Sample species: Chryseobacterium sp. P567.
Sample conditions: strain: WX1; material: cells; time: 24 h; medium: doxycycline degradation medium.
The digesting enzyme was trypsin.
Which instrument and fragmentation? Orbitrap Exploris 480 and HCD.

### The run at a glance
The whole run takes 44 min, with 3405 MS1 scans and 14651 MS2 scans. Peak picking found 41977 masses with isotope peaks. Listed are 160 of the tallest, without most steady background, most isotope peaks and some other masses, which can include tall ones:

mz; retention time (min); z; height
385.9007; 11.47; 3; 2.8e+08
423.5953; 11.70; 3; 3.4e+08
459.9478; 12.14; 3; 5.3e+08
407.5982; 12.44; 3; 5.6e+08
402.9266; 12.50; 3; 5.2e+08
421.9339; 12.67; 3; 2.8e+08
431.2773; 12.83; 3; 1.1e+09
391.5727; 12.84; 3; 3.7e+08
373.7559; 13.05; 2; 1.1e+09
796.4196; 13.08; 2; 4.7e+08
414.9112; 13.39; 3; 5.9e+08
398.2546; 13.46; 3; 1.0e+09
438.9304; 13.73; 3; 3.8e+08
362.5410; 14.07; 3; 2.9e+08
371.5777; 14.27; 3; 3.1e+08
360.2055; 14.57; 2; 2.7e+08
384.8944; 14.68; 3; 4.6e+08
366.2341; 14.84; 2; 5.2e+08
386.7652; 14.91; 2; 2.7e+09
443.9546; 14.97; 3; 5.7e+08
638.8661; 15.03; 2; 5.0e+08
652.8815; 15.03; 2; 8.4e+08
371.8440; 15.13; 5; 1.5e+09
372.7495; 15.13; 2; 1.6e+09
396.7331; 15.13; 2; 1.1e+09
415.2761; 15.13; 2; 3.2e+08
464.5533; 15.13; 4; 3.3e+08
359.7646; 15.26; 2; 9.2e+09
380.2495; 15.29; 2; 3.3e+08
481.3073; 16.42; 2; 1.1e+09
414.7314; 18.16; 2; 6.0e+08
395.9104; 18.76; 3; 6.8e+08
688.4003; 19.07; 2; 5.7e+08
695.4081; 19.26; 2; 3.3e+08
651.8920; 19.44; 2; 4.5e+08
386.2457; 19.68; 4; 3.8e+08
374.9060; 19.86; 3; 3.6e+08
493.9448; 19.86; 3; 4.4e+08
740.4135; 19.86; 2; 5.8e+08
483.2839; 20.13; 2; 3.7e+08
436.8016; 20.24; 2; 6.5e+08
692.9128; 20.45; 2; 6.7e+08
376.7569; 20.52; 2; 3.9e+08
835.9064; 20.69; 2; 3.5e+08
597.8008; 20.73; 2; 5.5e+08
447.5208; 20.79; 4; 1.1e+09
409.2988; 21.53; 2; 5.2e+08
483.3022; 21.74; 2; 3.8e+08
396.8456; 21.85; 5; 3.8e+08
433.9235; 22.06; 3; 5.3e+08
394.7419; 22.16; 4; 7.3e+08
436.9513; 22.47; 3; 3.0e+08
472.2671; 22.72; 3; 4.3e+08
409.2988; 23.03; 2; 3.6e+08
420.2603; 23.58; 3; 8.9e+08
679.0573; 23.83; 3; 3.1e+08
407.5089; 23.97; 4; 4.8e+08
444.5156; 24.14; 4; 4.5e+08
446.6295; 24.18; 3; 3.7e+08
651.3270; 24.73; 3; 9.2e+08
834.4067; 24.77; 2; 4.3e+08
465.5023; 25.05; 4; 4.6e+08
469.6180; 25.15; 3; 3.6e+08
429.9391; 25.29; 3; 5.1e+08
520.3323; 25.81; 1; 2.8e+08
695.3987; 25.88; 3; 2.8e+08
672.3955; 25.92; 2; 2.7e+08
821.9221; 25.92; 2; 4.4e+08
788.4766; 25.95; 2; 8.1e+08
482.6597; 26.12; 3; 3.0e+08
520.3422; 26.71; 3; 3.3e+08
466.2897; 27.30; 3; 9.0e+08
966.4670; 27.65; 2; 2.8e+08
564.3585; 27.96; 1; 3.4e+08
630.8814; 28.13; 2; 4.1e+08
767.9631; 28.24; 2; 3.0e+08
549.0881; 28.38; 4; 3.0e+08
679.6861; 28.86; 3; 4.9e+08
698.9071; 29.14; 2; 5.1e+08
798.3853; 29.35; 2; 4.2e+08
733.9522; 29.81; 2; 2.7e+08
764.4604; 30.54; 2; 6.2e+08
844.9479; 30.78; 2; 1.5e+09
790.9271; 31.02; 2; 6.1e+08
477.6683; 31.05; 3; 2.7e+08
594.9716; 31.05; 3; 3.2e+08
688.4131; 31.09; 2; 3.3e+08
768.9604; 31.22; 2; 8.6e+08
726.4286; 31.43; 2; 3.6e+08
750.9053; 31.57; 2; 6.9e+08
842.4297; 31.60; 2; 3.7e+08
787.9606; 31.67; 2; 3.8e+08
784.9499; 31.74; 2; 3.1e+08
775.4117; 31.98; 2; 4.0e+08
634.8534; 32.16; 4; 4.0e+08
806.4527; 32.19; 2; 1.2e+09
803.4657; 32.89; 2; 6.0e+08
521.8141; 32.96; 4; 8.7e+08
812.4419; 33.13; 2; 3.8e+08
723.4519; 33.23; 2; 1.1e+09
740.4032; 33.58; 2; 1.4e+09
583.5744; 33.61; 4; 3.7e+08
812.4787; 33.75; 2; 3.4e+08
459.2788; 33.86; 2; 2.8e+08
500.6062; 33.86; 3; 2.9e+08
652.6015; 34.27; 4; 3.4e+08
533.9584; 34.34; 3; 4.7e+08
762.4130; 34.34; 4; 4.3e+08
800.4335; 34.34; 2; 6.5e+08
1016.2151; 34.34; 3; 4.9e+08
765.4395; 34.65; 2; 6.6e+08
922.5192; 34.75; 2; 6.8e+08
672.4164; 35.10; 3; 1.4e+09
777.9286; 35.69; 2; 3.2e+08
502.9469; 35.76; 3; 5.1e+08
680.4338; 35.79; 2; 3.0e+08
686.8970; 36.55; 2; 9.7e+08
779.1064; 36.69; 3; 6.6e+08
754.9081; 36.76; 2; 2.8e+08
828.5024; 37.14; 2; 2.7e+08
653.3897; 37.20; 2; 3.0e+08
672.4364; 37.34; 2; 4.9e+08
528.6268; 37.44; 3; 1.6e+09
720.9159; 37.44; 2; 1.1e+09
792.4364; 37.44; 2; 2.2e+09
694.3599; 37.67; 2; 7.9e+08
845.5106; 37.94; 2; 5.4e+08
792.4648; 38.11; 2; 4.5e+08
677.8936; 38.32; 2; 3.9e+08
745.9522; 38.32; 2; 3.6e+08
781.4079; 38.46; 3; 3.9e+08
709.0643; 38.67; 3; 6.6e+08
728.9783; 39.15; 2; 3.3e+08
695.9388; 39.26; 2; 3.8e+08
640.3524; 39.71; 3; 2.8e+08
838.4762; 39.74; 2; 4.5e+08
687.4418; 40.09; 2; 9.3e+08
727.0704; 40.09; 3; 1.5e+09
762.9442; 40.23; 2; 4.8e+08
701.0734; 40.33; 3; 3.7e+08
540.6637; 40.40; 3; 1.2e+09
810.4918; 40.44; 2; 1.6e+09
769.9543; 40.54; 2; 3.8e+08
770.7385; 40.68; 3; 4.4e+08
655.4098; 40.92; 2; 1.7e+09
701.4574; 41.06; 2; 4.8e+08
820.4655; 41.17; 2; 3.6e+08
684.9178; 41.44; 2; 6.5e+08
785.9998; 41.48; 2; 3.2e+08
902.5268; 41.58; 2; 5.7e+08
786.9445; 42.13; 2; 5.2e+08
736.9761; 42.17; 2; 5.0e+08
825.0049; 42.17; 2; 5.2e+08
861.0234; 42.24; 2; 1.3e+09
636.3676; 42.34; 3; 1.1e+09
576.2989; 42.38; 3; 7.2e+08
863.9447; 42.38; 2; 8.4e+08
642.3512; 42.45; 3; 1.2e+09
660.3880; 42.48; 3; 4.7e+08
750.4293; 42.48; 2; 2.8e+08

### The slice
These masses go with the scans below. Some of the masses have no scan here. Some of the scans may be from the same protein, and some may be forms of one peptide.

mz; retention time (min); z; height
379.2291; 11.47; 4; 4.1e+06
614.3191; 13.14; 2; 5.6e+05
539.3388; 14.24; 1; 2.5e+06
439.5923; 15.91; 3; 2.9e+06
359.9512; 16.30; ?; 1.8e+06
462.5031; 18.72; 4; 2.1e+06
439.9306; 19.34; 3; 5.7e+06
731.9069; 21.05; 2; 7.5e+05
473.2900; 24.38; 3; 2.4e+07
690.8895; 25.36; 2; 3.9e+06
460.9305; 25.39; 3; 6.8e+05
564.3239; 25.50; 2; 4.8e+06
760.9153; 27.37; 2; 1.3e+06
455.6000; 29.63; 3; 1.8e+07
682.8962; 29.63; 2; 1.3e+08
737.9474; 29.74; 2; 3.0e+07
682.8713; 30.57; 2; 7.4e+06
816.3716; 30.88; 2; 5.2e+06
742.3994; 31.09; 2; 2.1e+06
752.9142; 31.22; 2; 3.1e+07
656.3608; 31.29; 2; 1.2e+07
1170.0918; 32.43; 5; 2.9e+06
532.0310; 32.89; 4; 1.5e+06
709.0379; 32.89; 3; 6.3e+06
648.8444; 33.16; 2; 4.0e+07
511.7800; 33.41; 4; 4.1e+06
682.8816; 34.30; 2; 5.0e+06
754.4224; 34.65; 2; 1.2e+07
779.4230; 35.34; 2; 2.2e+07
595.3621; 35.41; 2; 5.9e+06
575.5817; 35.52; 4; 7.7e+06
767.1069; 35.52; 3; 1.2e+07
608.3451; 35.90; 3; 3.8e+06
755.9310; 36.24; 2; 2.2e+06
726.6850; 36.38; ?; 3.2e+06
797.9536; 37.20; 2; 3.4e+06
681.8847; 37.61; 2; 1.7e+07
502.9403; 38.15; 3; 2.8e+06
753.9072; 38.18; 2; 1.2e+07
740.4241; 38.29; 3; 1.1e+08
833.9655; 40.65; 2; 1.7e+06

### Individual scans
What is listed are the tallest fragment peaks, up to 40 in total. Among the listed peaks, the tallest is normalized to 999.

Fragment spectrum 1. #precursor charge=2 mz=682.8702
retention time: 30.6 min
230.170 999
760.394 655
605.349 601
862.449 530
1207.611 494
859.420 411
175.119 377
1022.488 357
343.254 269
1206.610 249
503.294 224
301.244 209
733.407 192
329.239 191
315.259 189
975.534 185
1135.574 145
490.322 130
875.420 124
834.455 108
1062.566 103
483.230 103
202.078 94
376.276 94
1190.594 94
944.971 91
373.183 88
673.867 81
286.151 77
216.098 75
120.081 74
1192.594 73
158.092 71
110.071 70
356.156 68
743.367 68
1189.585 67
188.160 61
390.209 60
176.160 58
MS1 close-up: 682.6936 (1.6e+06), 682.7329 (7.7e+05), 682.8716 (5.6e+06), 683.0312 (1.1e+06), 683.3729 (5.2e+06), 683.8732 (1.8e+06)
ID: [TMT6plex]-LFDQELSQR
Confidence in the match: confident
From: Ferritin (EG352_17660, A0AAD1DX14, Chryseobacterium indologenes)
Labelled peaks: 120.081 imm. F | 158.092 y1-NH3 | 175.119 y1 | 216.098 internal SQ | 230.170 tag ion | 286.151 y2-NH3 | 315.259 a1 | 343.254 b1 | 373.183 y3-NH3 | 390.209 y3 | 490.322 b2 | 503.294 y4 | 605.349 b3 | 673.867 p-H2O²⁺ | 733.407 b4 | 743.367 y6-NH3 | 760.394 y6 | 834.455 a5 | 862.449 b5 | 875.420 y7 | 975.534 b6 | 1022.488 y8 | 1062.566 b7

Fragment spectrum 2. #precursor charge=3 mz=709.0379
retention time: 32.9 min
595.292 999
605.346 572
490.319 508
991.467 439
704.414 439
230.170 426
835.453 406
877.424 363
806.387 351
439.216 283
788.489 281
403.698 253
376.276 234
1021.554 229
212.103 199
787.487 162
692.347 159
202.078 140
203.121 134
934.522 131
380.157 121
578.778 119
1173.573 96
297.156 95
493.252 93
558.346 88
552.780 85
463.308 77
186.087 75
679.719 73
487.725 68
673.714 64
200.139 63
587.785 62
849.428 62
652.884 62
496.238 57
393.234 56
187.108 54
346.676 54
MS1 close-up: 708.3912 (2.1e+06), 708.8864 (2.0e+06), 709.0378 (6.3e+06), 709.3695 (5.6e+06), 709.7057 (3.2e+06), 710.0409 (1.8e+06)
ID: [TMT6plex]-YSDPNANISVMVDNK[TMT6plex]
Confidence in the match: confident
From: Holliday junction branch migration complex subunit RuvA (ruvA, A0A411DSN0, Chryseobacterium indologenes)
Labelled peaks: 186.087 internal NA | 187.108 internal SV | 212.103 internal PN | 230.170 tag ion | 376.276 y1 | 393.234 b1 | 490.319 y2 | 595.292 b3 | 605.346 y3 | 692.347 b4 | 704.414 y4 | 806.387 b5 | 835.453 y5 | 849.428 a6 | 877.424 b6 | 934.522 y6 | 991.467 b7 | 1021.554 y7 | 1173.573 b9-H2O

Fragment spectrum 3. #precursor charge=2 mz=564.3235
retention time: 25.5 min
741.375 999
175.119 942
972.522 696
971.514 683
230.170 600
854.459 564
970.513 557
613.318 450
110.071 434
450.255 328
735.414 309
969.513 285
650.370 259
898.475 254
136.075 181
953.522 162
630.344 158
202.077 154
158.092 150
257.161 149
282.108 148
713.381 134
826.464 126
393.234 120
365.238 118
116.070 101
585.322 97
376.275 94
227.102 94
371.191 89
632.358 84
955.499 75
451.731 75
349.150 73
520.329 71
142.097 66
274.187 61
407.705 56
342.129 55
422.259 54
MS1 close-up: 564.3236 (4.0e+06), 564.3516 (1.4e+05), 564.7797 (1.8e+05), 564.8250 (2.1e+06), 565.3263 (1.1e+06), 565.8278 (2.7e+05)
ID: [TMT6plex]-YGYQLVR
Confidence in the match: confident
From: Tetratricopeptide repeat protein (EU348_12335, A0A411DNQ3, Chryseobacterium indologenes)
Labelled peaks: 136.075 imm. Y | 158.092 y1-NH3 | 175.119 y1 | 230.170 tag ion | 257.161 y2-NH3 | 274.187 y2 | 349.150 internal GYQ | 365.238 a1 | 393.234 b1 | 422.259 a2 | 450.255 b2 | 585.322 a3 | 613.318 b3 | 713.381 a4 | 735.414 y6 | 741.375 b4 | 826.464 a5 | 854.459 b5 | 953.522 b6

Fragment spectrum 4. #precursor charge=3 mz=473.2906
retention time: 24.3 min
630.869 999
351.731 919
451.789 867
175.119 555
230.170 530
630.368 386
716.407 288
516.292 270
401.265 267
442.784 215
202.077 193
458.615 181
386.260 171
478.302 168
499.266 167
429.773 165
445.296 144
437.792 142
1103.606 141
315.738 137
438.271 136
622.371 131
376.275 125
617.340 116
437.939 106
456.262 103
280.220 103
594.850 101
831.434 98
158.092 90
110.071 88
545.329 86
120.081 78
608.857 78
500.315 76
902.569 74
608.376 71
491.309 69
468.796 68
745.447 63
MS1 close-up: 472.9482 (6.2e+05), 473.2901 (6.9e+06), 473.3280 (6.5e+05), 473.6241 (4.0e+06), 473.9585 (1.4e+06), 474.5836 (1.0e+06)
ID: [TMT6plex]-K[TMT6plex]DTVNNLR
Confidence in the match: probable
From: Uncharacterized protein (QX233_11615, A0AAJ1VK30, Chryseobacterium gambrini)
Labelled peaks: 158.092 y1-NH3 | 175.119 y1 | 230.170 tag ion | 351.731 b2²⁺ | 442.784 b4-H2O²⁺ | 451.789 b4²⁺ | 499.266 y4-NH3 | 516.292 y4 | 622.371 b7²⁺ | 716.407 y6 | 831.434 y7 | 902.569 b4

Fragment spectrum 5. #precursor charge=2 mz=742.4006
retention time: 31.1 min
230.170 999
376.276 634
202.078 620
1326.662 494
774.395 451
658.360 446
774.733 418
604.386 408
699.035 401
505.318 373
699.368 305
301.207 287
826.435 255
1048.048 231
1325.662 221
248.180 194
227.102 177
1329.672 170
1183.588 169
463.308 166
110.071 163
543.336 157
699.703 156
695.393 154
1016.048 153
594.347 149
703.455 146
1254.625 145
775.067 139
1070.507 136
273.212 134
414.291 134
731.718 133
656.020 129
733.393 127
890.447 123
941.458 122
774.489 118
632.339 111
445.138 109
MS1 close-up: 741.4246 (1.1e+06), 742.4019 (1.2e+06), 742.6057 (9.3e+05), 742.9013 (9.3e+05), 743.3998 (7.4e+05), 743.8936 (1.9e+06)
ID: [TMT6plex]-ALEDMTMSK[TMT6plex]
Confidence in the match: confident
From: Uroporphyrinogen decarboxylase (hemE, A0AAD0Z1J4, Chryseobacterium indologenes)
Labelled peaks: 230.170 tag ion | 273.212 a1 | 301.207 b1 | 376.276 y1 | 414.291 b2 | 463.308 y2 | 543.336 b3 | 594.347 y3 | 658.360 b4 | 695.393 y4 | 733.393 p-H2O²⁺ | 826.435 y5 | 890.447 b6 | 941.458 y6 | 1070.507 y7 | 1183.588 y8

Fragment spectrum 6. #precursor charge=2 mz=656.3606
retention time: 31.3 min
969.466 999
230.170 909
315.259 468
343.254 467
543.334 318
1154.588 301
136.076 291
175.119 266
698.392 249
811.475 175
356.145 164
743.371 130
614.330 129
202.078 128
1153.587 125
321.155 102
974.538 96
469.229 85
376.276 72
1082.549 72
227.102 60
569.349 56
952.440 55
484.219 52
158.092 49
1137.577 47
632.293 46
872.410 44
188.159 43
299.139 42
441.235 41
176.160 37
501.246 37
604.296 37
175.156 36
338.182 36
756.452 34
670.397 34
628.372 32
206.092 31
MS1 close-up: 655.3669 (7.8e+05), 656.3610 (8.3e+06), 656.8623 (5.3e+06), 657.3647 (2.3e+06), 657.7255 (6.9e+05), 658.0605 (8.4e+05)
ID: [TMT6plex]-IPEEIYYR
Confidence in the match: confident
From: Spore protein YkvP/CgeB glycosyl transferase-like domain-containing protein (EU348_01750, A0A411DHW5, Chryseobacterium indologenes)
Labelled peaks: 136.076 imm. Y | 158.092 y1-NH3 | 175.119 y1 | 227.102 internal PE | 230.170 tag ion | 315.259 a1 | 321.155 y2-NH3 | 338.182 y2 | 343.254 b1 | 356.145 internal PEE | 469.229 internal PEEI | 484.219 y3-NH3 | 501.246 y3 | 569.349 b3 | 614.330 y4 | 632.293 internal PEEIY | 670.397 a4 | 698.392 b4 | 743.371 y5 | 811.475 b5 | 872.410 y6 | 952.440 y7-NH3 | 969.466 y7 | 974.538 b6

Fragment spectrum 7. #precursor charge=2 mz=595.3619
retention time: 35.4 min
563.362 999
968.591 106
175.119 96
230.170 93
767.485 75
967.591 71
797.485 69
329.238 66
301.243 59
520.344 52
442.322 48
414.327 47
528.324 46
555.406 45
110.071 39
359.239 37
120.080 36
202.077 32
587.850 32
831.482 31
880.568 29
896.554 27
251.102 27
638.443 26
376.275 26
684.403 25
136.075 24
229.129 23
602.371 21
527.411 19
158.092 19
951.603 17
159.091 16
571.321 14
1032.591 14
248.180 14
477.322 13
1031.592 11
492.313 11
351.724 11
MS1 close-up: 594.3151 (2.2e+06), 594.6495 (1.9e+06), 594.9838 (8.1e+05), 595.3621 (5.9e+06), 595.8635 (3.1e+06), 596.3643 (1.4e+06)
ID: [TMT6plex]-VILM[Oxidation]ELAR
Confidence in the match: confident
From: NADH-quinone oxidoreductase subunit D (nuoD, A0A1N7NZT7, Chryseobacterium gambrini)
Labelled peaks: 158.092 y1-NH3 | 175.119 y1 | 229.129 y2-NH3 | 230.170 tag ion | 301.243 a1 | 329.238 b1 | 359.239 y3 | 414.327 a2 | 442.322 b2 | 527.411 a3 | 555.406 b3 | 563.362 p-CH4SO²⁺ | 571.321 y5-CH4SO | 638.443 b4-CH4SO | 684.403 y6-CH4SO | 767.485 b5-CH4SO | 797.485 y7-CH4SO | 831.482 b5 | 880.568 b6-CH4SO | 951.603 b7-CH4SO

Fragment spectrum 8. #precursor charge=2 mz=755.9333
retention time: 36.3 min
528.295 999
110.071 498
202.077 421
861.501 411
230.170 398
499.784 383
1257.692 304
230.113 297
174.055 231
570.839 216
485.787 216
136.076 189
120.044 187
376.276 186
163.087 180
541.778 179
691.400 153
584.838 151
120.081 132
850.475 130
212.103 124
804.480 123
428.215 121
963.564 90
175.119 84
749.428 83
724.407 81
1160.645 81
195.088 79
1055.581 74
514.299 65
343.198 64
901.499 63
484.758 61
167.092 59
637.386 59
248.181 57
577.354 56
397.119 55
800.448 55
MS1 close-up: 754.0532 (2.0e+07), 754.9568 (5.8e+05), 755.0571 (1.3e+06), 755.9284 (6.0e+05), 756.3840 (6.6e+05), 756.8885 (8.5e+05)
ID: [TMT6plex]-YIANLGHGILPN
Confidence in the match: confident
From: Uroporphyrinogen decarboxylase (hemE, A0AAD0Z1J4, Chryseobacterium indologenes)
Labelled peaks: 110.071 imm. H | 136.076 imm. Y | 167.092 internal GH-CO | 195.088 internal GH | 212.103 y2-H2O | 230.113 y2 | 230.170 tag ion | 343.198 y3 | 499.784 b7²⁺ | 528.295 b8²⁺ | 577.354 b3 | 584.838 b9²⁺ | 691.400 b4 | 804.480 b5 | 861.501 b6 | 1055.581 b8

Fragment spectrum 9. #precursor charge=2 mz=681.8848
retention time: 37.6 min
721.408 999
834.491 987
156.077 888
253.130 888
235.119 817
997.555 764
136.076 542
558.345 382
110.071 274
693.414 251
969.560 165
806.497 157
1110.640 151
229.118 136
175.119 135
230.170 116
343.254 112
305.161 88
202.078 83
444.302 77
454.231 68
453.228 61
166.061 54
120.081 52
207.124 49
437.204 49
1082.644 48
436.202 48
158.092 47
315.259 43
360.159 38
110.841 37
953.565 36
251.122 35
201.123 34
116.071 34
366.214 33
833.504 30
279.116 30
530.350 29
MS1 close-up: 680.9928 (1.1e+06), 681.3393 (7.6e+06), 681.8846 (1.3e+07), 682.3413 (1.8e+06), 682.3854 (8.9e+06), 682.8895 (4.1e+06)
ID: [TMT6plex]-LTNYIYLPH
Confidence in the match: confident
From: Spore protein YkvP/CgeB glycosyl transferase-like domain-containing protein (EU348_01750, A0A411DHW5, Chryseobacterium indologenes)
Labelled peaks: 110.071 imm. H | 136.076 imm. Y | 156.077 y1 | 230.170 tag ion | 235.119 y2-H2O | 253.130 y2 | 315.259 a1 | 343.254 b1 | 366.214 y3 | 444.302 b2 | 530.350 a3 | 558.345 b3 | 693.414 a4 | 721.408 b4 | 806.497 a5 | 834.491 b5 | 969.560 a6 | 997.555 b6 | 1082.644 a7 | 1110.640 b7

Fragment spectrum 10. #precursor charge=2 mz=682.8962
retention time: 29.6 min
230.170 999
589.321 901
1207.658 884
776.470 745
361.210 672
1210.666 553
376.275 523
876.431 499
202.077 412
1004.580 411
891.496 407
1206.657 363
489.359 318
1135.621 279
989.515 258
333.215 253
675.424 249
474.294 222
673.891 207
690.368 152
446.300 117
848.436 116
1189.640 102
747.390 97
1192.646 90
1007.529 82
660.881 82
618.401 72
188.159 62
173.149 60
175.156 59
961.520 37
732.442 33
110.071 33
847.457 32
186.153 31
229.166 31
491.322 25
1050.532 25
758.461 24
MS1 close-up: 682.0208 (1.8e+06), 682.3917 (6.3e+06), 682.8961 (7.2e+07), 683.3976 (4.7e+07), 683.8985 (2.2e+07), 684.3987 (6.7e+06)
ID: [TMT6plex]-MIDTGEIK[TMT6plex]
Confidence in the match: confident
From: GDP-mannose pyrophosphatase (nudK, A0A411DQG5, Chryseobacterium indologenes)
Labelled peaks: 230.170 tag ion | 333.215 a1 | 361.210 b1 | 376.275 y1 | 446.300 a2 | 474.294 b2 | 489.359 y2 | 589.321 b3 | 618.401 y3 | 673.891 p-H2O²⁺ | 675.424 y4 | 690.368 b4 | 747.390 b5 | 758.461 y5-H2O | 776.470 y5 | 848.436 a6 | 876.431 b6 | 891.496 y6 | 961.520 a7 | 989.515 b7 | 1004.580 y7

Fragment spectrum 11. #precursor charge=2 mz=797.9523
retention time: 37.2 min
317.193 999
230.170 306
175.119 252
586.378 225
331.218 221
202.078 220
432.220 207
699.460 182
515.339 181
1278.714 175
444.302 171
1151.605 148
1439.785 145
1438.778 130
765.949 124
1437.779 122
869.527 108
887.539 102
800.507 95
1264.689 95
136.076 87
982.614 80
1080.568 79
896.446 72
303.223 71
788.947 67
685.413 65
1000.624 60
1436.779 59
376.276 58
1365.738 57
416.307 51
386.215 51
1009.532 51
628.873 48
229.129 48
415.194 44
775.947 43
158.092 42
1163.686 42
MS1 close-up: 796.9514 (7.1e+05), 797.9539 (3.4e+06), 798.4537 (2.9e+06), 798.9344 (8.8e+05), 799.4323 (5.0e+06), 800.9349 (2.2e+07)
ID: [TMT6plex]-TIAALTSLYN[Deamidated]AAR
Confidence in the match: confident
From: Tetratricopeptide repeat protein (EU348_12335, A0A411DNQ3, Chryseobacterium indologenes)
Labelled peaks: 136.076 imm. Y | 158.092 y1-NH3 | 175.119 y1 | 229.129 y2-NH3 | 230.170 tag ion | 303.223 a1 | 317.193 y3 | 331.218 b1 | 415.194 y4-NH3 | 416.307 a2 | 432.220 y4 | 444.302 b2 | 515.339 b3 | 586.378 b4 | 699.460 b5 | 788.947 p-H2O²⁺ | 800.507 b6 | 869.527 b7-H2O | 887.539 b7 | 896.446 y8 | 982.614 b8-H2O | 1000.624 b8 | 1009.532 y9 | 1080.568 y10 | 1151.605 y11 | 1163.686 b9 | 1264.689 y12 | 1278.714 b10

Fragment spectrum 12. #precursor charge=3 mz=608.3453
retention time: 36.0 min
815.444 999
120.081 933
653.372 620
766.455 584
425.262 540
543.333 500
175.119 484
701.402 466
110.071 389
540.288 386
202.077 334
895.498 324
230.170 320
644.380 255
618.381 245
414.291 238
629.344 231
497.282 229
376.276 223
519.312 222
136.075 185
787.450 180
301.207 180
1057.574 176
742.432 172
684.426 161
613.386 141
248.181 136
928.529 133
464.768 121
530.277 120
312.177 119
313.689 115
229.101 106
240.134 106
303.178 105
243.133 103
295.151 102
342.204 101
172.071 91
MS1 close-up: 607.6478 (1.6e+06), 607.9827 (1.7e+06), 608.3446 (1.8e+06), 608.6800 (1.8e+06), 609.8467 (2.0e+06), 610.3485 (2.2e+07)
ID: [TMT6plex]-ALETGNLEILDLHR
Confidence in the match: confident
From: Cholesterol oxidase (EU348_14780, A0A411DPR6, Chryseobacterium indologenes)
Labelled peaks: 110.071 imm. H | 172.071 internal GN | 175.119 y1 | 230.170 tag ion | 243.133 internal LE | 295.151 y2-NH3 | 301.207 b1 | 312.177 y2 | 342.204 internal ILD | 414.291 b2 | 425.262 y3 | 540.288 y4 | 543.333 b3 | 644.380 b4 | 653.372 y5 | 701.402 b5 | 766.455 y6 | 787.450 a6 | 815.444 b6 | 895.498 y7 | 928.529 b7 | 1057.574 b8

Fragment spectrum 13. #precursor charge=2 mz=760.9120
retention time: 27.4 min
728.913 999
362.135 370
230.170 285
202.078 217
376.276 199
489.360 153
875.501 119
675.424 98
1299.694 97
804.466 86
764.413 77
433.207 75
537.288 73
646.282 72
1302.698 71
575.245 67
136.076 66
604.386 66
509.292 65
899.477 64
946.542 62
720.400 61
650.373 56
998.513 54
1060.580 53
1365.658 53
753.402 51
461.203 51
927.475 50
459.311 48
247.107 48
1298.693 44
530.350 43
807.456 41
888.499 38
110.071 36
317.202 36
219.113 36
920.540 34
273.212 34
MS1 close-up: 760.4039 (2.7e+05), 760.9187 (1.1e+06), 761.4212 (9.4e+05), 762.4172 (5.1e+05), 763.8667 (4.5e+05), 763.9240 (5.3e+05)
ID: [TMT6plex]-SGYLNYAM[Oxidation]K[TMT6plex]
Confidence in the match: confident
From: 6-phosphogluconate dehydrogenase (EU348_08460, A0A411DLP0, Chryseobacterium indologenes)
Labelled peaks: 136.076 imm. Y | 230.170 tag ion | 317.202 b1 | 376.276 y1 | 459.311 y2-CH4SO | 509.292 a3 | 530.350 y3-CH4SO | 537.288 b3 | 650.373 b4 | 728.913 p-CH4SO²⁺ | 764.413 b5 | 807.456 y5-CH4SO | 899.477 a6 | 920.540 y6-CH4SO | 927.475 b6 | 998.513 b7

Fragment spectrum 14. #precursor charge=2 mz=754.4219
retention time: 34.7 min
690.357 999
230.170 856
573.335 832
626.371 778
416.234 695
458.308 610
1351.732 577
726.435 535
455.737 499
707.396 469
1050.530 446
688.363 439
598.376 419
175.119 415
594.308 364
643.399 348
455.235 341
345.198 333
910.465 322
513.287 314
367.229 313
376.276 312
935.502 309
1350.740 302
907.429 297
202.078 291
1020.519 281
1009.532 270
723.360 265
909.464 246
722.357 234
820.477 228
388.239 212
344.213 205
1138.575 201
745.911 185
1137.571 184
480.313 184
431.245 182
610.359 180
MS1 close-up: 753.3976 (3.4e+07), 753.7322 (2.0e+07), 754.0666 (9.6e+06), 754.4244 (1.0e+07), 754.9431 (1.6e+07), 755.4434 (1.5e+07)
ID: [TMT6plex]-NSYIIN[Deamidated]DILGR
Confidence in the match: confident
From: Alcaligin biosynthesis protein (EU348_10540, A0A411DMM4, Chryseobacterium indologenes)
Labelled peaks: 175.119 y1 | 230.170 tag ion | 344.213 b1 | 431.245 b2 | 458.308 y4 | 573.335 y5 | 594.308 b3 | 688.363 y6 | 707.396 b4 | 745.911 p-NH3²⁺ | 820.477 b5 | 935.502 b6 | 1050.530 b7

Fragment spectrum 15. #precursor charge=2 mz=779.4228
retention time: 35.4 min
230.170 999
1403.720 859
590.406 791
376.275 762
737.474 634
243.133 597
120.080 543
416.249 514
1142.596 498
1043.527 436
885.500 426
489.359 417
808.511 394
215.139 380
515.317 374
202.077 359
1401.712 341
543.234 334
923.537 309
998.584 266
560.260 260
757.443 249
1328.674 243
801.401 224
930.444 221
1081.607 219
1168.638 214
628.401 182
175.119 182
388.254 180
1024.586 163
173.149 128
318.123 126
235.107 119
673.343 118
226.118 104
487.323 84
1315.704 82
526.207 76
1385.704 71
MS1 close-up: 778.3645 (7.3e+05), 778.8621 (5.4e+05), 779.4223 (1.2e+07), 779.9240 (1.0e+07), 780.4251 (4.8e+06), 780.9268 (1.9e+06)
ID: [TMT6plex]-WVIEQLPQC[Carbamidomethyl]R
Confidence in the match: confident
From: Alcaligin biosynthesis protein (EU348_10540, A0A411DMM4, Chryseobacterium indologenes)
Labelled peaks: 175.119 y1 | 230.170 tag ion | 318.123 y2-NH3 | 388.254 a1 | 416.249 b1 | 487.323 a2 | 515.317 b2 | 543.234 y4-NH3 | 560.260 y4 | 628.401 b3 | 673.343 y5 | 757.443 b4 | 801.401 y6 | 885.500 b5 | 930.444 y7 | 998.584 b6 | 1043.527 y8 | 1142.596 y9

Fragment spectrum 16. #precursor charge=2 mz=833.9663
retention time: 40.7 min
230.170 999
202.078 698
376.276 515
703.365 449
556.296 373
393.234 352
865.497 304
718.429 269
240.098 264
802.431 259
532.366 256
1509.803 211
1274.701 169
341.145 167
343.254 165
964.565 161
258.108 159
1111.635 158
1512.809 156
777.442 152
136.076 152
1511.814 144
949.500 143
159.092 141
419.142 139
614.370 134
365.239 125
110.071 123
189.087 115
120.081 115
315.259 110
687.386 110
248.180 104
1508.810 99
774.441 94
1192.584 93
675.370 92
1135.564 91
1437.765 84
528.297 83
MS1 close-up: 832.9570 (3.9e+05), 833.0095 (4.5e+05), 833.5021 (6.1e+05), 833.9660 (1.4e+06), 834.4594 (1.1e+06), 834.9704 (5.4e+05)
ID: [TMT6plex]-YYFVFGEGVK[TMT6plex]
Confidence in the match: confident
From: 6-phosphogluconate dehydrogenase (EU348_08460, A0A411DLP0, Chryseobacterium indologenes)
Labelled peaks: 120.081 imm. F | 136.076 imm. Y | 230.170 tag ion | 365.239 a1 | 376.276 y1 | 393.234 b1 | 528.297 a2 | 532.366 y3 | 556.296 b2 | 675.370 a3 | 703.365 b3 | 718.429 y5 | 774.441 a4 | 802.431 b4 | 865.497 y6 | 949.500 b5 | 964.565 y7 | 1111.635 y8 | 1135.564 b7 | 1192.584 b8 | 1274.701 y9

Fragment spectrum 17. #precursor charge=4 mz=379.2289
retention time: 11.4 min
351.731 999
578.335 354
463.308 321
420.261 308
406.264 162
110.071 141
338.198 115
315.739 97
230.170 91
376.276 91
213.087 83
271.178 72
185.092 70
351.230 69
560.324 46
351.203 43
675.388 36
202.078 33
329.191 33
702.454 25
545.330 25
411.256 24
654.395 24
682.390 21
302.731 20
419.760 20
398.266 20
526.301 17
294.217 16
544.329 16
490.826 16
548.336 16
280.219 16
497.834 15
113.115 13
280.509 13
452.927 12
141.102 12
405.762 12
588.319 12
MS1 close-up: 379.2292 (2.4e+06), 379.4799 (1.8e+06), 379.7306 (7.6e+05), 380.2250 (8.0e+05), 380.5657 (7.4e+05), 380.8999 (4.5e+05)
ID: [TMT6plex]-K[TMT6plex]DHPDSK[TMT6plex]
Confidence in the match: confident
From: Transcriptional regulator (EU348_09485, A0A411DM12, Chryseobacterium indologenes)
Labelled peaks: 110.071 imm. H | 185.092 internal PD-CO | 213.087 internal PD | 230.170 tag ion | 280.509 b3³⁺ | 294.217 b1²⁺ | 329.191 y4-H2O²⁺ | 338.198 y4²⁺ | 351.203 b5³⁺ | 351.731 b2²⁺ | 376.276 y1 | 411.256 b3-H2O²⁺ | 420.261 b3²⁺ | 463.308 y2 | 526.301 b5²⁺ | 560.324 y3-H2O | 578.335 y3 | 675.388 y4 | 702.454 b2

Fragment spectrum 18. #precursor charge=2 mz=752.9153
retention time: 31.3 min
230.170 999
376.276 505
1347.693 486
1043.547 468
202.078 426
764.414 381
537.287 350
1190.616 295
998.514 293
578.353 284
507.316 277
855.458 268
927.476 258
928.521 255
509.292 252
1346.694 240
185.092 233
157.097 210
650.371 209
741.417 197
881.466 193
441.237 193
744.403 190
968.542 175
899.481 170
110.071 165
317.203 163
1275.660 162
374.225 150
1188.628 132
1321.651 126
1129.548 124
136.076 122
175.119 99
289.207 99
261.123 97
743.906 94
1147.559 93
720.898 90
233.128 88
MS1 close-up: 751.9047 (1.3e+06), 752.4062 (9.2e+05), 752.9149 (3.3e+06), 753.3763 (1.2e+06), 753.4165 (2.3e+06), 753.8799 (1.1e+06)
Compared with scan 13, this peptide measures about 15.99 Da lighter. Shared peaks include scan 13's b1, b3, b4, b5, b6, b7 and y1.
ID: [TMT6plex]-SGYLNYAMK[TMT6plex]
Confidence in the match: confident
From: 6-phosphogluconate dehydrogenase (EU348_08460, A0A411DLP0, Chryseobacterium indologenes)
Labelled peaks: 136.076 imm. Y | 230.170 tag ion | 289.207 a1 | 317.203 b1 | 374.225 b2 | 376.276 y1 | 507.316 y2 | 509.292 a3 | 537.287 b3 | 578.353 y3 | 650.371 b4 | 741.417 y4 | 743.906 p-H2O²⁺ | 744.403 p-NH3²⁺ | 764.414 b5 | 855.458 y5 | 899.481 a6 | 927.476 b6 | 968.542 y6 | 998.514 b7 | 1129.548 b8 | 1188.628 y8

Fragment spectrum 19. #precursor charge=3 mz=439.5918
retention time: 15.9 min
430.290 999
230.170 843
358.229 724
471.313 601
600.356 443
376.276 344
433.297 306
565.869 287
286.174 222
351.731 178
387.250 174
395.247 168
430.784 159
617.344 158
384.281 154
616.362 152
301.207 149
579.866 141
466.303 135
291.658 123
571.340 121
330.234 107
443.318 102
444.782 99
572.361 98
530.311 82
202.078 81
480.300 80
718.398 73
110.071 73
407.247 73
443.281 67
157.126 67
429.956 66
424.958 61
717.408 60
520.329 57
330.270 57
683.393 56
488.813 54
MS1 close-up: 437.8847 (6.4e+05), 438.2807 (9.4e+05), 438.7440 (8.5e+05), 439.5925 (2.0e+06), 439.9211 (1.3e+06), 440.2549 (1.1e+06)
ID: [TMT6plex]-QLET[Dehydrated]NSGK[TMT6plex]
Confidence in the match: probable
From: 6-phosphogluconate dehydrogenase (EU348_08460, A0A411DLP0, Chryseobacterium indologenes)
Labelled peaks: 230.170 tag ion | 330.234 a1 | 358.229 b1 | 376.276 y1 | 433.297 y2 | 443.318 a2 | 471.313 b2 | 520.329 y3 | 572.361 a3 | 600.356 b3 | 616.362 y4-H2O | 617.344 y4-NH3 | 683.393 b4 | 717.408 y5

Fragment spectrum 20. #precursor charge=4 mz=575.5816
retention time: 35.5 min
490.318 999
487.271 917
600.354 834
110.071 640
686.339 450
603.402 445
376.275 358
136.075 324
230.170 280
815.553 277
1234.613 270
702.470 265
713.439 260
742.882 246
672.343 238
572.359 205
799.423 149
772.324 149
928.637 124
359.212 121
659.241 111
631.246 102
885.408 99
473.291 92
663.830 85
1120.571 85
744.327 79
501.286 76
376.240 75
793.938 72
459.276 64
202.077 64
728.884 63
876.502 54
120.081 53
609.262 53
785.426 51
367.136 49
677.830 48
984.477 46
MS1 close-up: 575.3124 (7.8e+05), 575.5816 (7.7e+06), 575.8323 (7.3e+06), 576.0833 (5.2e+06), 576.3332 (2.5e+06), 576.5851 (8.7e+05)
ID: [TMT6plex]-EQIIYEDNHLLVINK[TMT6plex]
Confidence in the match: confident
From: RluA family pseudouridine synthase (EU348_13215, A0A411DNY7, Chryseobacterium indologenes)
Labelled peaks: 110.071 imm. H | 136.075 imm. Y | 230.170 tag ion | 359.212 b1 | 367.136 internal DNH | 376.275 y1 | 459.276 a2 | 473.291 y2-NH3 | 487.271 b2 | 490.318 y2 | 572.359 a3 | 600.354 b3 | 603.402 y3 | 677.830 b9-NH3²⁺ | 686.339 b9²⁺ | 702.470 y4 | 713.439 b4 | 742.882 b10²⁺ | 785.426 y11-NH3²⁺ | 793.938 y11²⁺ | 799.423 b11²⁺ | 815.553 y5 | 876.502 b5 | 928.637 y6 | 1120.571 b7 | 1234.613 b8

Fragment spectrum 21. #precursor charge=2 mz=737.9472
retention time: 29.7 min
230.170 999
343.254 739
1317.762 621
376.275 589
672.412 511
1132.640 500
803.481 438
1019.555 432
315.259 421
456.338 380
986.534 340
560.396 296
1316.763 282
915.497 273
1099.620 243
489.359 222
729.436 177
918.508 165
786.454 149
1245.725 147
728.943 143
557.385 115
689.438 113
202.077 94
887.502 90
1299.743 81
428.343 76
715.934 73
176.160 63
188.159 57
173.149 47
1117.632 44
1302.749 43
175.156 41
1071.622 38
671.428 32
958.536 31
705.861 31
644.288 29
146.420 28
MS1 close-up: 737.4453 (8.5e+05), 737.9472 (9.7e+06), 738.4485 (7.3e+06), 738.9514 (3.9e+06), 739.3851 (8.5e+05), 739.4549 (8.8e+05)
ID: [TMT6plex]-IITDNEAIK[TMT6plex]
Confidence in the match: confident
From: Spore protein YkvP/CgeB glycosyl transferase-like domain-containing protein (EU348_01750, A0A411DHW5, Chryseobacterium indologenes)
Labelled peaks: 230.170 tag ion | 315.259 a1 | 343.254 b1 | 376.275 y1 | 428.343 a2 | 456.338 b2 | 489.359 y2 | 557.385 b3 | 560.396 y3 | 671.428 y4-H2O | 672.412 b4 | 689.438 y4 | 728.943 p-H2O²⁺ | 729.436 p-NH3²⁺ | 786.454 b5 | 803.481 y5 | 887.502 a6 | 915.497 b6 | 918.508 y6 | 958.536 a7 | 986.534 b7 | 1019.555 y7 | 1071.622 a8 | 1099.620 b8 | 1132.640 y8

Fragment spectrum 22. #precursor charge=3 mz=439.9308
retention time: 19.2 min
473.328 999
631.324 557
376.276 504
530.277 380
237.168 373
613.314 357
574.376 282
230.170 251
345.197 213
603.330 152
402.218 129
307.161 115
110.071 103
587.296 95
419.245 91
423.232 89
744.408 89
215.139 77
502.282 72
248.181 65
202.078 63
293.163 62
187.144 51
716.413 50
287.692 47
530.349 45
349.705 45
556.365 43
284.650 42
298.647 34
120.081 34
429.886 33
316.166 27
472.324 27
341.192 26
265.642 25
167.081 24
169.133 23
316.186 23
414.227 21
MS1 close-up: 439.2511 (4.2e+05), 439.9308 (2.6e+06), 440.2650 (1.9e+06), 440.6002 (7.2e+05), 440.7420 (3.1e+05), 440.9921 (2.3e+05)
ID: [TMT6plex]-N[Deamidated]GQTITPK[TMT6plex]
Confidence in the match: confident
From: Tetratricopeptide repeat protein (EU348_12335, A0A411DNQ3, Chryseobacterium indologenes)
Labelled peaks: 187.144 internal TI-CO | 215.139 internal TI | 230.170 tag ion | 237.168 y2²⁺ | 287.692 y3²⁺ | 316.186 internal TIT | 345.197 b1 | 376.276 y1 | 402.218 b2 | 473.328 y2 | 502.282 a3 | 530.277 b3 | 556.365 y3-H2O | 574.376 y3 | 603.330 a4 | 613.314 b4-H2O | 631.324 b4 | 716.413 a5 | 744.408 b5

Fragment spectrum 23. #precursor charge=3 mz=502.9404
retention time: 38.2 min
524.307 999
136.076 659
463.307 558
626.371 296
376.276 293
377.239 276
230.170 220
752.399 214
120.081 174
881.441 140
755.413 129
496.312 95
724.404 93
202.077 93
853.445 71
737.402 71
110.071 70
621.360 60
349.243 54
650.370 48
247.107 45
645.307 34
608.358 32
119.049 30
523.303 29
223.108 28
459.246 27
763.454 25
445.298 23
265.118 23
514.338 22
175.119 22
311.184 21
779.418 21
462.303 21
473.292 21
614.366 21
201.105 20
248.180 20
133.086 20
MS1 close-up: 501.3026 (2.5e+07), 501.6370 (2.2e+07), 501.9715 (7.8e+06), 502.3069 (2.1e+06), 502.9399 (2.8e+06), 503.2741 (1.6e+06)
ID: [TMT6plex]-FFPMEYSK[TMT6plex]
Confidence in the match: confident
From: Alcaligin biosynthesis protein (EU348_10540, A0A411DMM4, Chryseobacterium indologenes)
Labelled peaks: 120.081 imm. F | 136.076 imm. Y | 230.170 tag ion | 349.243 a1 | 376.276 y1 | 377.239 b1 | 445.298 y2-H2O | 463.307 y2 | 496.312 a2 | 524.307 b2 | 608.358 y3-H2O | 621.360 b3 | 626.371 y3 | 724.404 a4 | 737.402 y4-H2O | 752.399 b4 | 755.413 y4 | 853.445 a5 | 881.441 b5

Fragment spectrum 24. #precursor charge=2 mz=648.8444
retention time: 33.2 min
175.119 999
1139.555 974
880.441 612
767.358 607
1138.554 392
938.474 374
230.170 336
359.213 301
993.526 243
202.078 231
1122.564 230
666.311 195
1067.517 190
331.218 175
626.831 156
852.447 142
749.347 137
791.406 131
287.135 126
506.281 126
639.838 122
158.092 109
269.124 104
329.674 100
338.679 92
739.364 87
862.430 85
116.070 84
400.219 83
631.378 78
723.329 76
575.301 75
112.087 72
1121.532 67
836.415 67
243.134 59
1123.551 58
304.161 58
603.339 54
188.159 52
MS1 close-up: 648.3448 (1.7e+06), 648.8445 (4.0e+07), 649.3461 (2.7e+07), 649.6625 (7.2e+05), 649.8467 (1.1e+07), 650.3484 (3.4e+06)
ID: [TMT6plex]-EFC[Carbamidomethyl]TLLER
Confidence in the match: confident
From: NADH-quinone oxidoreductase subunit D (nuoD, A0A1N7NZT7, Chryseobacterium gambrini)
Labelled peaks: 112.087 imm. R-NH3 | 158.092 y1-NH3 | 175.119 y1 | 230.170 tag ion | 243.134 internal LE | 287.135 y2-NH3 | 304.161 y2 | 331.218 a1 | 359.213 b1 | 400.219 y3-NH3 | 506.281 b2 | 631.378 y5 | 639.838 p-H2O²⁺ | 666.311 b3 | 739.364 a4 | 749.347 b4-H2O | 767.358 b4 | 791.406 y6 | 852.447 a5 | 862.430 b5-H2O | 880.441 b5 | 938.474 y7 | 993.526 b6 | 1122.564 b7

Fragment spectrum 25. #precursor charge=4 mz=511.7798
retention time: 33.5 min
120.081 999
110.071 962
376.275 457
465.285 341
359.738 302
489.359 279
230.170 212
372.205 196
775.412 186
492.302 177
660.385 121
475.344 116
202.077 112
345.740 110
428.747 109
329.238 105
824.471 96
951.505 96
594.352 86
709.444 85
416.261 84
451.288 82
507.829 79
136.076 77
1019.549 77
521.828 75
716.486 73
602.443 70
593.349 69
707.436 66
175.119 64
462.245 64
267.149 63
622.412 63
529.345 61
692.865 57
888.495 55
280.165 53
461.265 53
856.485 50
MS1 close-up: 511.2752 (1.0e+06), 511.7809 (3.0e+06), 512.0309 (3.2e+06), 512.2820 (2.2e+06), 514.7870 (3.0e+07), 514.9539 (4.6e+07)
ID: [TMT6plex]-VYHNLYHIDMIQLR
Confidence in the match: confident
From: NAD-dependent epimerase/dehydratase family protein (EU348_19700, A0A411DSD1, Chryseobacterium indologenes)
Labelled peaks: 110.071 imm. H | 136.076 imm. Y | 175.119 y1 | 230.170 tag ion | 329.238 b1 | 372.205 b4²⁺ | 416.261 y3 | 428.747 b5²⁺ | 462.245 b9³⁺ | 492.302 b2 | 529.345 y4 | 660.385 y5 | 692.865 b9²⁺ | 775.412 y6 | 856.485 b5 | 888.495 y7 | 1019.549 b6

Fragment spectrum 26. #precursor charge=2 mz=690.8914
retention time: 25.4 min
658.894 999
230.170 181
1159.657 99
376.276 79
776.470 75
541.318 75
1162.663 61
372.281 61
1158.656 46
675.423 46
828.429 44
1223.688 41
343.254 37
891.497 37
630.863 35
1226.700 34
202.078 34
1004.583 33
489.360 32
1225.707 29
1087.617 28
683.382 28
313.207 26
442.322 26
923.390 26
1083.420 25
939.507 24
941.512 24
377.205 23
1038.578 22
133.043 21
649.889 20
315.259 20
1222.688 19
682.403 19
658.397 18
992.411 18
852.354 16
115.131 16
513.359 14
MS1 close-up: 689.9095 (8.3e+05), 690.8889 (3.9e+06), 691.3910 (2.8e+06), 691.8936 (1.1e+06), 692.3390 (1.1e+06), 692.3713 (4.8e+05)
Relative to scan 10, this peptide measures about 15.99 Da heavier. The peaks in common include that scan's y1, y2, y4, y5, y6 and y7. Moved by the same mass: scan 10's b1 to 377.205.
ID: [TMT6plex]-M[Oxidation]IDTGEIK[TMT6plex]
Confidence in the match: probable
From: GDP-mannose pyrophosphatase (nudK, A0A411DQG5, Chryseobacterium indologenes)
Labelled peaks: 230.170 tag ion | 376.276 y1 | 377.205 b1 | 489.360 y2 | 541.318 b3-CH4SO | 658.397 y4-NH3 | 658.894 p-CH4SO²⁺ | 675.423 y4 | 776.470 y5 | 828.429 b6-CH4SO | 891.497 y6 | 941.512 b7-CH4SO | 1004.583 y7

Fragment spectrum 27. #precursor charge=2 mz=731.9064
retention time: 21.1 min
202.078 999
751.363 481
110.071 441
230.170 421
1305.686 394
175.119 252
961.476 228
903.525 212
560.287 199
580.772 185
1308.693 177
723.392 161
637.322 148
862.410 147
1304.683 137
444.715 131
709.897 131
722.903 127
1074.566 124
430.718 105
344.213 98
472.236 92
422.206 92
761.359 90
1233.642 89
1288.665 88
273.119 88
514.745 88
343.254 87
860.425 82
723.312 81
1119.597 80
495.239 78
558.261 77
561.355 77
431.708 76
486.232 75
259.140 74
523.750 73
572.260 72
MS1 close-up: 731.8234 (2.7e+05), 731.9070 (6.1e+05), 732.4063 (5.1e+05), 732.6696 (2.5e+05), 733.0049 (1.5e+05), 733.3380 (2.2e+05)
ID: [TMT6plex]-NTDSNTVILTR
Confidence in the match: confident
From: GDP-mannose pyrophosphatase (nudK, A0A411DQG5, Chryseobacterium indologenes)
Labelled peaks: 175.119 y1 | 230.170 tag ion | 259.140 y2-NH3 | 344.213 b1 | 560.287 b3 | 722.903 p-H2O²⁺ | 723.392 p-NH3²⁺ | 761.359 b5 | 862.410 b6 | 903.525 y8 | 961.476 b7 | 1074.566 b8 | 1119.597 y10

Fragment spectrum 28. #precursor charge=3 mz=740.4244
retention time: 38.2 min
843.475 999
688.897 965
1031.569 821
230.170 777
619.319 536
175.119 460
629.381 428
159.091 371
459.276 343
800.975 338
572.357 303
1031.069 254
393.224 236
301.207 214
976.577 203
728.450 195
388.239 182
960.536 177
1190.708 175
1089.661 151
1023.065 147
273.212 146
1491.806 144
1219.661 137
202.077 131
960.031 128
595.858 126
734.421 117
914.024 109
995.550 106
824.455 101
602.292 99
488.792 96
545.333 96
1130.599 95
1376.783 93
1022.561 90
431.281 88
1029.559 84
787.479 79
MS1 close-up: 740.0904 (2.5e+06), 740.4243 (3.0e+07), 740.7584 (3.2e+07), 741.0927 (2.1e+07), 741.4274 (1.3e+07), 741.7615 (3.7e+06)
ID: [TMT6plex]-ASALGVDWTIK[TMT6plex]PEFAR
Confidence in the match: confident
From: Uroporphyrinogen decarboxylase (hemE, A0AAD0Z1J4, Chryseobacterium indologenes)
Labelled peaks: 159.091 imm. W | 175.119 y1 | 230.170 tag ion | 273.212 a1 | 301.207 b1 | 388.239 b2 | 393.224 y3 | 431.281 a3 | 459.276 b3 | 488.792 y6²⁺ | 545.333 y7²⁺ | 572.357 b4 | 595.858 y8²⁺ | 602.292 y5-NH3 | 619.319 y5 | 629.381 b5 | 688.897 y9²⁺ | 728.450 b6 | 734.421 p-H2O³⁺ | 800.975 b11²⁺ | 824.455 y12²⁺ | 843.475 b7 | 914.024 b13²⁺ | 960.031 y15²⁺ | 960.536 y15²⁺ M+1 | 976.577 y6 | 1029.559 b8 | 1089.661 y7 | 1130.599 b9 | 1190.708 y8 | 1376.783 y9 | 1491.806 y10

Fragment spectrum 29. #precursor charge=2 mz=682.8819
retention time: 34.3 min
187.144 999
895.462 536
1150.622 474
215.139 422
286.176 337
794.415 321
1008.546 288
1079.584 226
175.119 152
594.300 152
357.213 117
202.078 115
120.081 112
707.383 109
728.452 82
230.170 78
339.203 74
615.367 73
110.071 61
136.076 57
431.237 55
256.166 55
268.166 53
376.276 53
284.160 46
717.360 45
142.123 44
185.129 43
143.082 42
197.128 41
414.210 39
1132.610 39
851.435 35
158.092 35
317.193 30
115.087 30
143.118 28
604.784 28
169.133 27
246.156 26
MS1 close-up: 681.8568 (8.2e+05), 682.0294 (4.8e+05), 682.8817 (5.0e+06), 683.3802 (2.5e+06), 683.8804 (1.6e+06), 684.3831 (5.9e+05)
ID: TIAALTSLYNAAR
Confidence in the match: confident
From: Tetratricopeptide repeat protein (EU348_12335, A0A411DNQ3, Chryseobacterium indologenes)
Labelled peaks: 115.087 internal AA-CO | 136.076 imm. Y | 143.082 internal AA | 158.092 y1-NH3 | 175.119 y1 | 185.129 internal IA | 187.144 a2 | 197.128 b2-H2O | 215.139 b2 | 246.156 y2 | 256.166 internal IAA | 268.166 b3-H2O | 286.176 b3 | 317.193 y3 | 339.203 b4-H2O | 357.213 b4 | 414.210 y4-NH3 | 431.237 y4 | 594.300 y5 | 707.383 y6 | 794.415 y7 | 895.462 y8 | 1008.546 y9 | 1079.584 y10 | 1132.610 y11-H2O | 1150.622 y11

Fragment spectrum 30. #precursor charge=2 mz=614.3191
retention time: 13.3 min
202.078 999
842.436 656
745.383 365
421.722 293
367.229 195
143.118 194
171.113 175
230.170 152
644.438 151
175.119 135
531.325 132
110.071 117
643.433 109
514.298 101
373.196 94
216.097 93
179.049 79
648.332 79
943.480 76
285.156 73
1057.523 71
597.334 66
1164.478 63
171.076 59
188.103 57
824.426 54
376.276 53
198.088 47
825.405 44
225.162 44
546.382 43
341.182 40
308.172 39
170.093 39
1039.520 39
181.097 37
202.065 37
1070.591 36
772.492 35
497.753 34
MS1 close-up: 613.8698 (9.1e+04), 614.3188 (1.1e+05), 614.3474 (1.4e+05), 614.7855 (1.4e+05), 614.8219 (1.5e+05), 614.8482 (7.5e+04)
ID: no peptide assigned

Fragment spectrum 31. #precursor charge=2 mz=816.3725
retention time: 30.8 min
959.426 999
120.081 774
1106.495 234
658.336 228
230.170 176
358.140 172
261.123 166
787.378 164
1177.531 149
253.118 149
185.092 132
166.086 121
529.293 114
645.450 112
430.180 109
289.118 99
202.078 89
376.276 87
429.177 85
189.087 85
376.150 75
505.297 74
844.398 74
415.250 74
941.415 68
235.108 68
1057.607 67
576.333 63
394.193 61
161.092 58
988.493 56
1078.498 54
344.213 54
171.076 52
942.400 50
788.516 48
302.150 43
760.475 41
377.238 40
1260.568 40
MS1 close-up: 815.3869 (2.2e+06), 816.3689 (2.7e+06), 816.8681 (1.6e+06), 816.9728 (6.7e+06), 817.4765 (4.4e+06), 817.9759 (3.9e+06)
ID: [TMT6plex]-NANEEGDFATTSF
Confidence in the match: confident
From: Ferritin (EG352_17660, A0AAD1DX14, Chryseobacterium indologenes)
Labelled peaks: 120.081 imm. F | 161.092 internal TS-CO | 166.086 y1 | 171.076 internal TS-H2O | 189.087 internal TS | 230.170 tag ion | 235.108 y2-H2O | 253.118 y2 | 344.213 b1 | 415.250 b2 | 529.293 b3 | 658.336 b4 | 787.378 b5 | 844.398 b6 | 941.415 b7-H2O | 942.400 b7-NH3 | 959.426 b7 | 1078.498 a8 | 1106.495 b8 | 1177.531 b9 | 1260.568 b10-H2O

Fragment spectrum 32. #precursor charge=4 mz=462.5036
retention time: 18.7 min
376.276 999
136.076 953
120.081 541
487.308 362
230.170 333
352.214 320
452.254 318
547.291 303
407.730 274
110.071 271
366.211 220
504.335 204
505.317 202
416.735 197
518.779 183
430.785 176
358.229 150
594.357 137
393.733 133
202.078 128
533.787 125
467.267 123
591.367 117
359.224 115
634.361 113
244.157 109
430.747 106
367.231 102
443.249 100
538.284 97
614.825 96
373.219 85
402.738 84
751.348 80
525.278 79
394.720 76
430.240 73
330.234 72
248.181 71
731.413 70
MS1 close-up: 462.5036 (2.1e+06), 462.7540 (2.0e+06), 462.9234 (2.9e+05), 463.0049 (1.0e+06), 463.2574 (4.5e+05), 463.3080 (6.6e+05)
ID: [TMT6plex]-HLGGHTFGGYSQK[TMT6plex]
Confidence in the match: confident
From: Hydroxyacid dehydrogenase (AOB46_06295, A0A0N0IX01, Chryseobacterium indologenes)
Labelled peaks: 110.071 imm. H | 120.081 imm. F | 136.076 imm. Y | 230.170 tag ion | 244.157 y2-NH3²⁺ | 366.211 b5²⁺ | 367.231 b1 | 376.276 y1 | 407.730 b6-H2O²⁺ | 416.735 b6²⁺ | 487.308 y2-NH3 | 504.335 y2 | 518.779 b8²⁺ | 538.284 b9-H2O²⁺ | 547.291 b9²⁺ | 591.367 y3 | 594.357 b4 | 731.413 b5

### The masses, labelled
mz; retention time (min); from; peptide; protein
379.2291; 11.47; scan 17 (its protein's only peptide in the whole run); [TMT6plex]-K[TMT6plex]DHPDSK[TMT6plex]; Transcriptional regulator (A0A411DM12) (rests on one peptide)
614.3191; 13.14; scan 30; unassigned; -
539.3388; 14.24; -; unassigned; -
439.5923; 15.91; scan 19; [TMT6plex]-QLET[Dehydrated]NSGK[TMT6plex]; 6-phosphogluconate dehydrogenase (A0A411DLP0)
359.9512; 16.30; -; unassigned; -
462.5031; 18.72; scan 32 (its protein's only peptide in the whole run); [TMT6plex]-HLGGHTFGGYSQK[TMT6plex]; Hydroxyacid dehydrogenase (A0A0N0IX01) (rests on one peptide)
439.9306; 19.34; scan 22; [TMT6plex]-N[Deamidated]GQTITPK[TMT6plex]; Tetratricopeptide repeat protein (A0A411DNQ3)
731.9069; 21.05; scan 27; [TMT6plex]-NTDSNTVILTR; nudK
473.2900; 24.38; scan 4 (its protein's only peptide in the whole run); [TMT6plex]-K[TMT6plex]DTVNNLR; Uncharacterized protein (A0AAJ1VK30) (rests on one peptide)
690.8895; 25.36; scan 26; [TMT6plex]-M[Oxidation]IDTGEIK[TMT6plex]; nudK
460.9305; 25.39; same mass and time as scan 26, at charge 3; [TMT6plex]-M[Oxidation]IDTGEIK[TMT6plex]; nudK
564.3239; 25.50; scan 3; [TMT6plex]-YGYQLVR; Tetratricopeptide repeat protein (A0A411DNQ3)
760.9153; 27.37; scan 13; [TMT6plex]-SGYLNYAM[Oxidation]K[TMT6plex]; 6-phosphogluconate dehydrogenase (A0A411DLP0)
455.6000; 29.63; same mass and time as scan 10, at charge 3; [TMT6plex]-MIDTGEIK[TMT6plex]; nudK
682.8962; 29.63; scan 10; [TMT6plex]-MIDTGEIK[TMT6plex]; nudK
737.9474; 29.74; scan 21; [TMT6plex]-IITDNEAIK[TMT6plex]; Spore protein YkvP/CgeB glycosyl transferase-like domain-containing protein (A0A411DHW5)
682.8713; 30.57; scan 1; [TMT6plex]-LFDQELSQR; Ferritin (A0AAD1DX14)
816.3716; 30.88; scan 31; [TMT6plex]-NANEEGDFATTSF; Ferritin (A0AAD1DX14)
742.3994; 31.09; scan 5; [TMT6plex]-ALEDMTMSK[TMT6plex]; hemE
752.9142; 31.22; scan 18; [TMT6plex]-SGYLNYAMK[TMT6plex]; 6-phosphogluconate dehydrogenase (A0A411DLP0)
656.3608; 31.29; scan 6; [TMT6plex]-IPEEIYYR; Spore protein YkvP/CgeB glycosyl transferase-like domain-containing protein (A0A411DHW5)
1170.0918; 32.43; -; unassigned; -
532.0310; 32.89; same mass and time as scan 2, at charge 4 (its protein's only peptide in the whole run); [TMT6plex]-YSDPNANISVMVDNK[TMT6plex]; ruvA (rests on one peptide)
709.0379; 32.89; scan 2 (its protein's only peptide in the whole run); [TMT6plex]-YSDPNANISVMVDNK[TMT6plex]; ruvA (rests on one peptide)
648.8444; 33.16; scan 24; [TMT6plex]-EFC[Carbamidomethyl]TLLER; nuoD
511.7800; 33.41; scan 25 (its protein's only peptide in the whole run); [TMT6plex]-VYHNLYHIDMIQLR; NAD-dependent epimerase/dehydratase family protein (A0A411DSD1) (rests on one peptide)
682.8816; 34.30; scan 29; TIAALTSLYNAAR; Tetratricopeptide repeat protein (A0A411DNQ3)
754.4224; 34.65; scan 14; [TMT6plex]-NSYIIN[Deamidated]DILGR; Alcaligin biosynthesis protein (A0A411DMM4)
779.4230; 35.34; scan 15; [TMT6plex]-WVIEQLPQC[Carbamidomethyl]R; Alcaligin biosynthesis protein (A0A411DMM4)
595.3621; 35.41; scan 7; [TMT6plex]-VILM[Oxidation]ELAR; nuoD
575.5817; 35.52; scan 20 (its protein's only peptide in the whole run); [TMT6plex]-EQIIYEDNHLLVINK[TMT6plex]; RluA family pseudouridine synthase (A0A411DNY7) (rests on one peptide)
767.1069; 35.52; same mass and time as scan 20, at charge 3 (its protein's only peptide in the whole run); [TMT6plex]-EQIIYEDNHLLVINK[TMT6plex]; RluA family pseudouridine synthase (A0A411DNY7) (rests on one peptide)
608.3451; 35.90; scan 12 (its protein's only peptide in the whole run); [TMT6plex]-ALETGNLEILDLHR; Cholesterol oxidase (A0A411DPR6) (rests on one peptide)
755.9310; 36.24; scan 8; [TMT6plex]-YIANLGHGILPN; hemE
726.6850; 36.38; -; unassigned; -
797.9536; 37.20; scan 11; [TMT6plex]-TIAALTSLYN[Deamidated]AAR; Tetratricopeptide repeat protein (A0A411DNQ3)
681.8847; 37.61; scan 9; [TMT6plex]-LTNYIYLPH; Spore protein YkvP/CgeB glycosyl transferase-like domain-containing protein (A0A411DHW5)
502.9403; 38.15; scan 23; [TMT6plex]-FFPMEYSK[TMT6plex]; Alcaligin biosynthesis protein (A0A411DMM4)
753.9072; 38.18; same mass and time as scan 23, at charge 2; [TMT6plex]-FFPMEYSK[TMT6plex]; Alcaligin biosynthesis protein (A0A411DMM4)
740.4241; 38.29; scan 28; [TMT6plex]-ASALGVDWTIK[TMT6plex]PEFAR; hemE
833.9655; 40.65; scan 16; [TMT6plex]-YYFVFGEGVK[TMT6plex]; 6-phosphogluconate dehydrogenase (A0A411DLP0)

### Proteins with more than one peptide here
- Scans 1 and 31: 2 peptides of Ferritin (EG352_17660, A0AAD1DX14, Chryseobacterium indologenes). These scans cover residues 107-119 and 153-161 of its 169 residues.
- Scans 3, 11, 22 and 29: 3 peptides of Tetratricopeptide repeat protein (EU348_12335, A0A411DNQ3, Chryseobacterium indologenes). These scans cover residues 168-180, 188-194 and 658-665 of its 906 residues.
- Scans 5, 8 and 28: 3 peptides of Uroporphyrinogen decarboxylase (hemE, A0AAD0Z1J4, Chryseobacterium indologenes). These scans cover residues 247-271 and 312-323 of its 343 residues.
- Scans 6, 9 and 21: 3 peptides of Spore protein YkvP/CgeB glycosyl transferase-like domain-containing protein (EU348_01750, A0A411DHW5, Chryseobacterium indologenes). These scans cover residues 142-150, 264-272 and 304-311 of its 328 residues.
- Scans 7 and 24: 2 peptides of NADH-quinone oxidoreductase subunit D (nuoD, A0A1N7NZT7, Chryseobacterium gambrini). These scans cover residues 116-123 and 201-208 of its 407 residues.
- Scans 10, 26 and 27: 2 peptides of GDP-mannose pyrophosphatase (nudK, A0A411DQG5, Chryseobacterium indologenes). These scans cover residues 55-65 and 169-176 of its 193 residues.
- Scans 13, 16, 18 and 19: 3 peptides of 6-phosphogluconate dehydrogenase (EU348_08460, A0A411DLP0, Chryseobacterium indologenes). These scans cover residues 24-42 and 84-91 of its 121 residues.
- Scans 14, 15 and 23: 3 peptides of Alcaligin biosynthesis protein (EU348_10540, A0A411DMM4, Chryseobacterium indologenes). These scans cover residues 107-116, 227-234 and 401-411 of its 438 residues.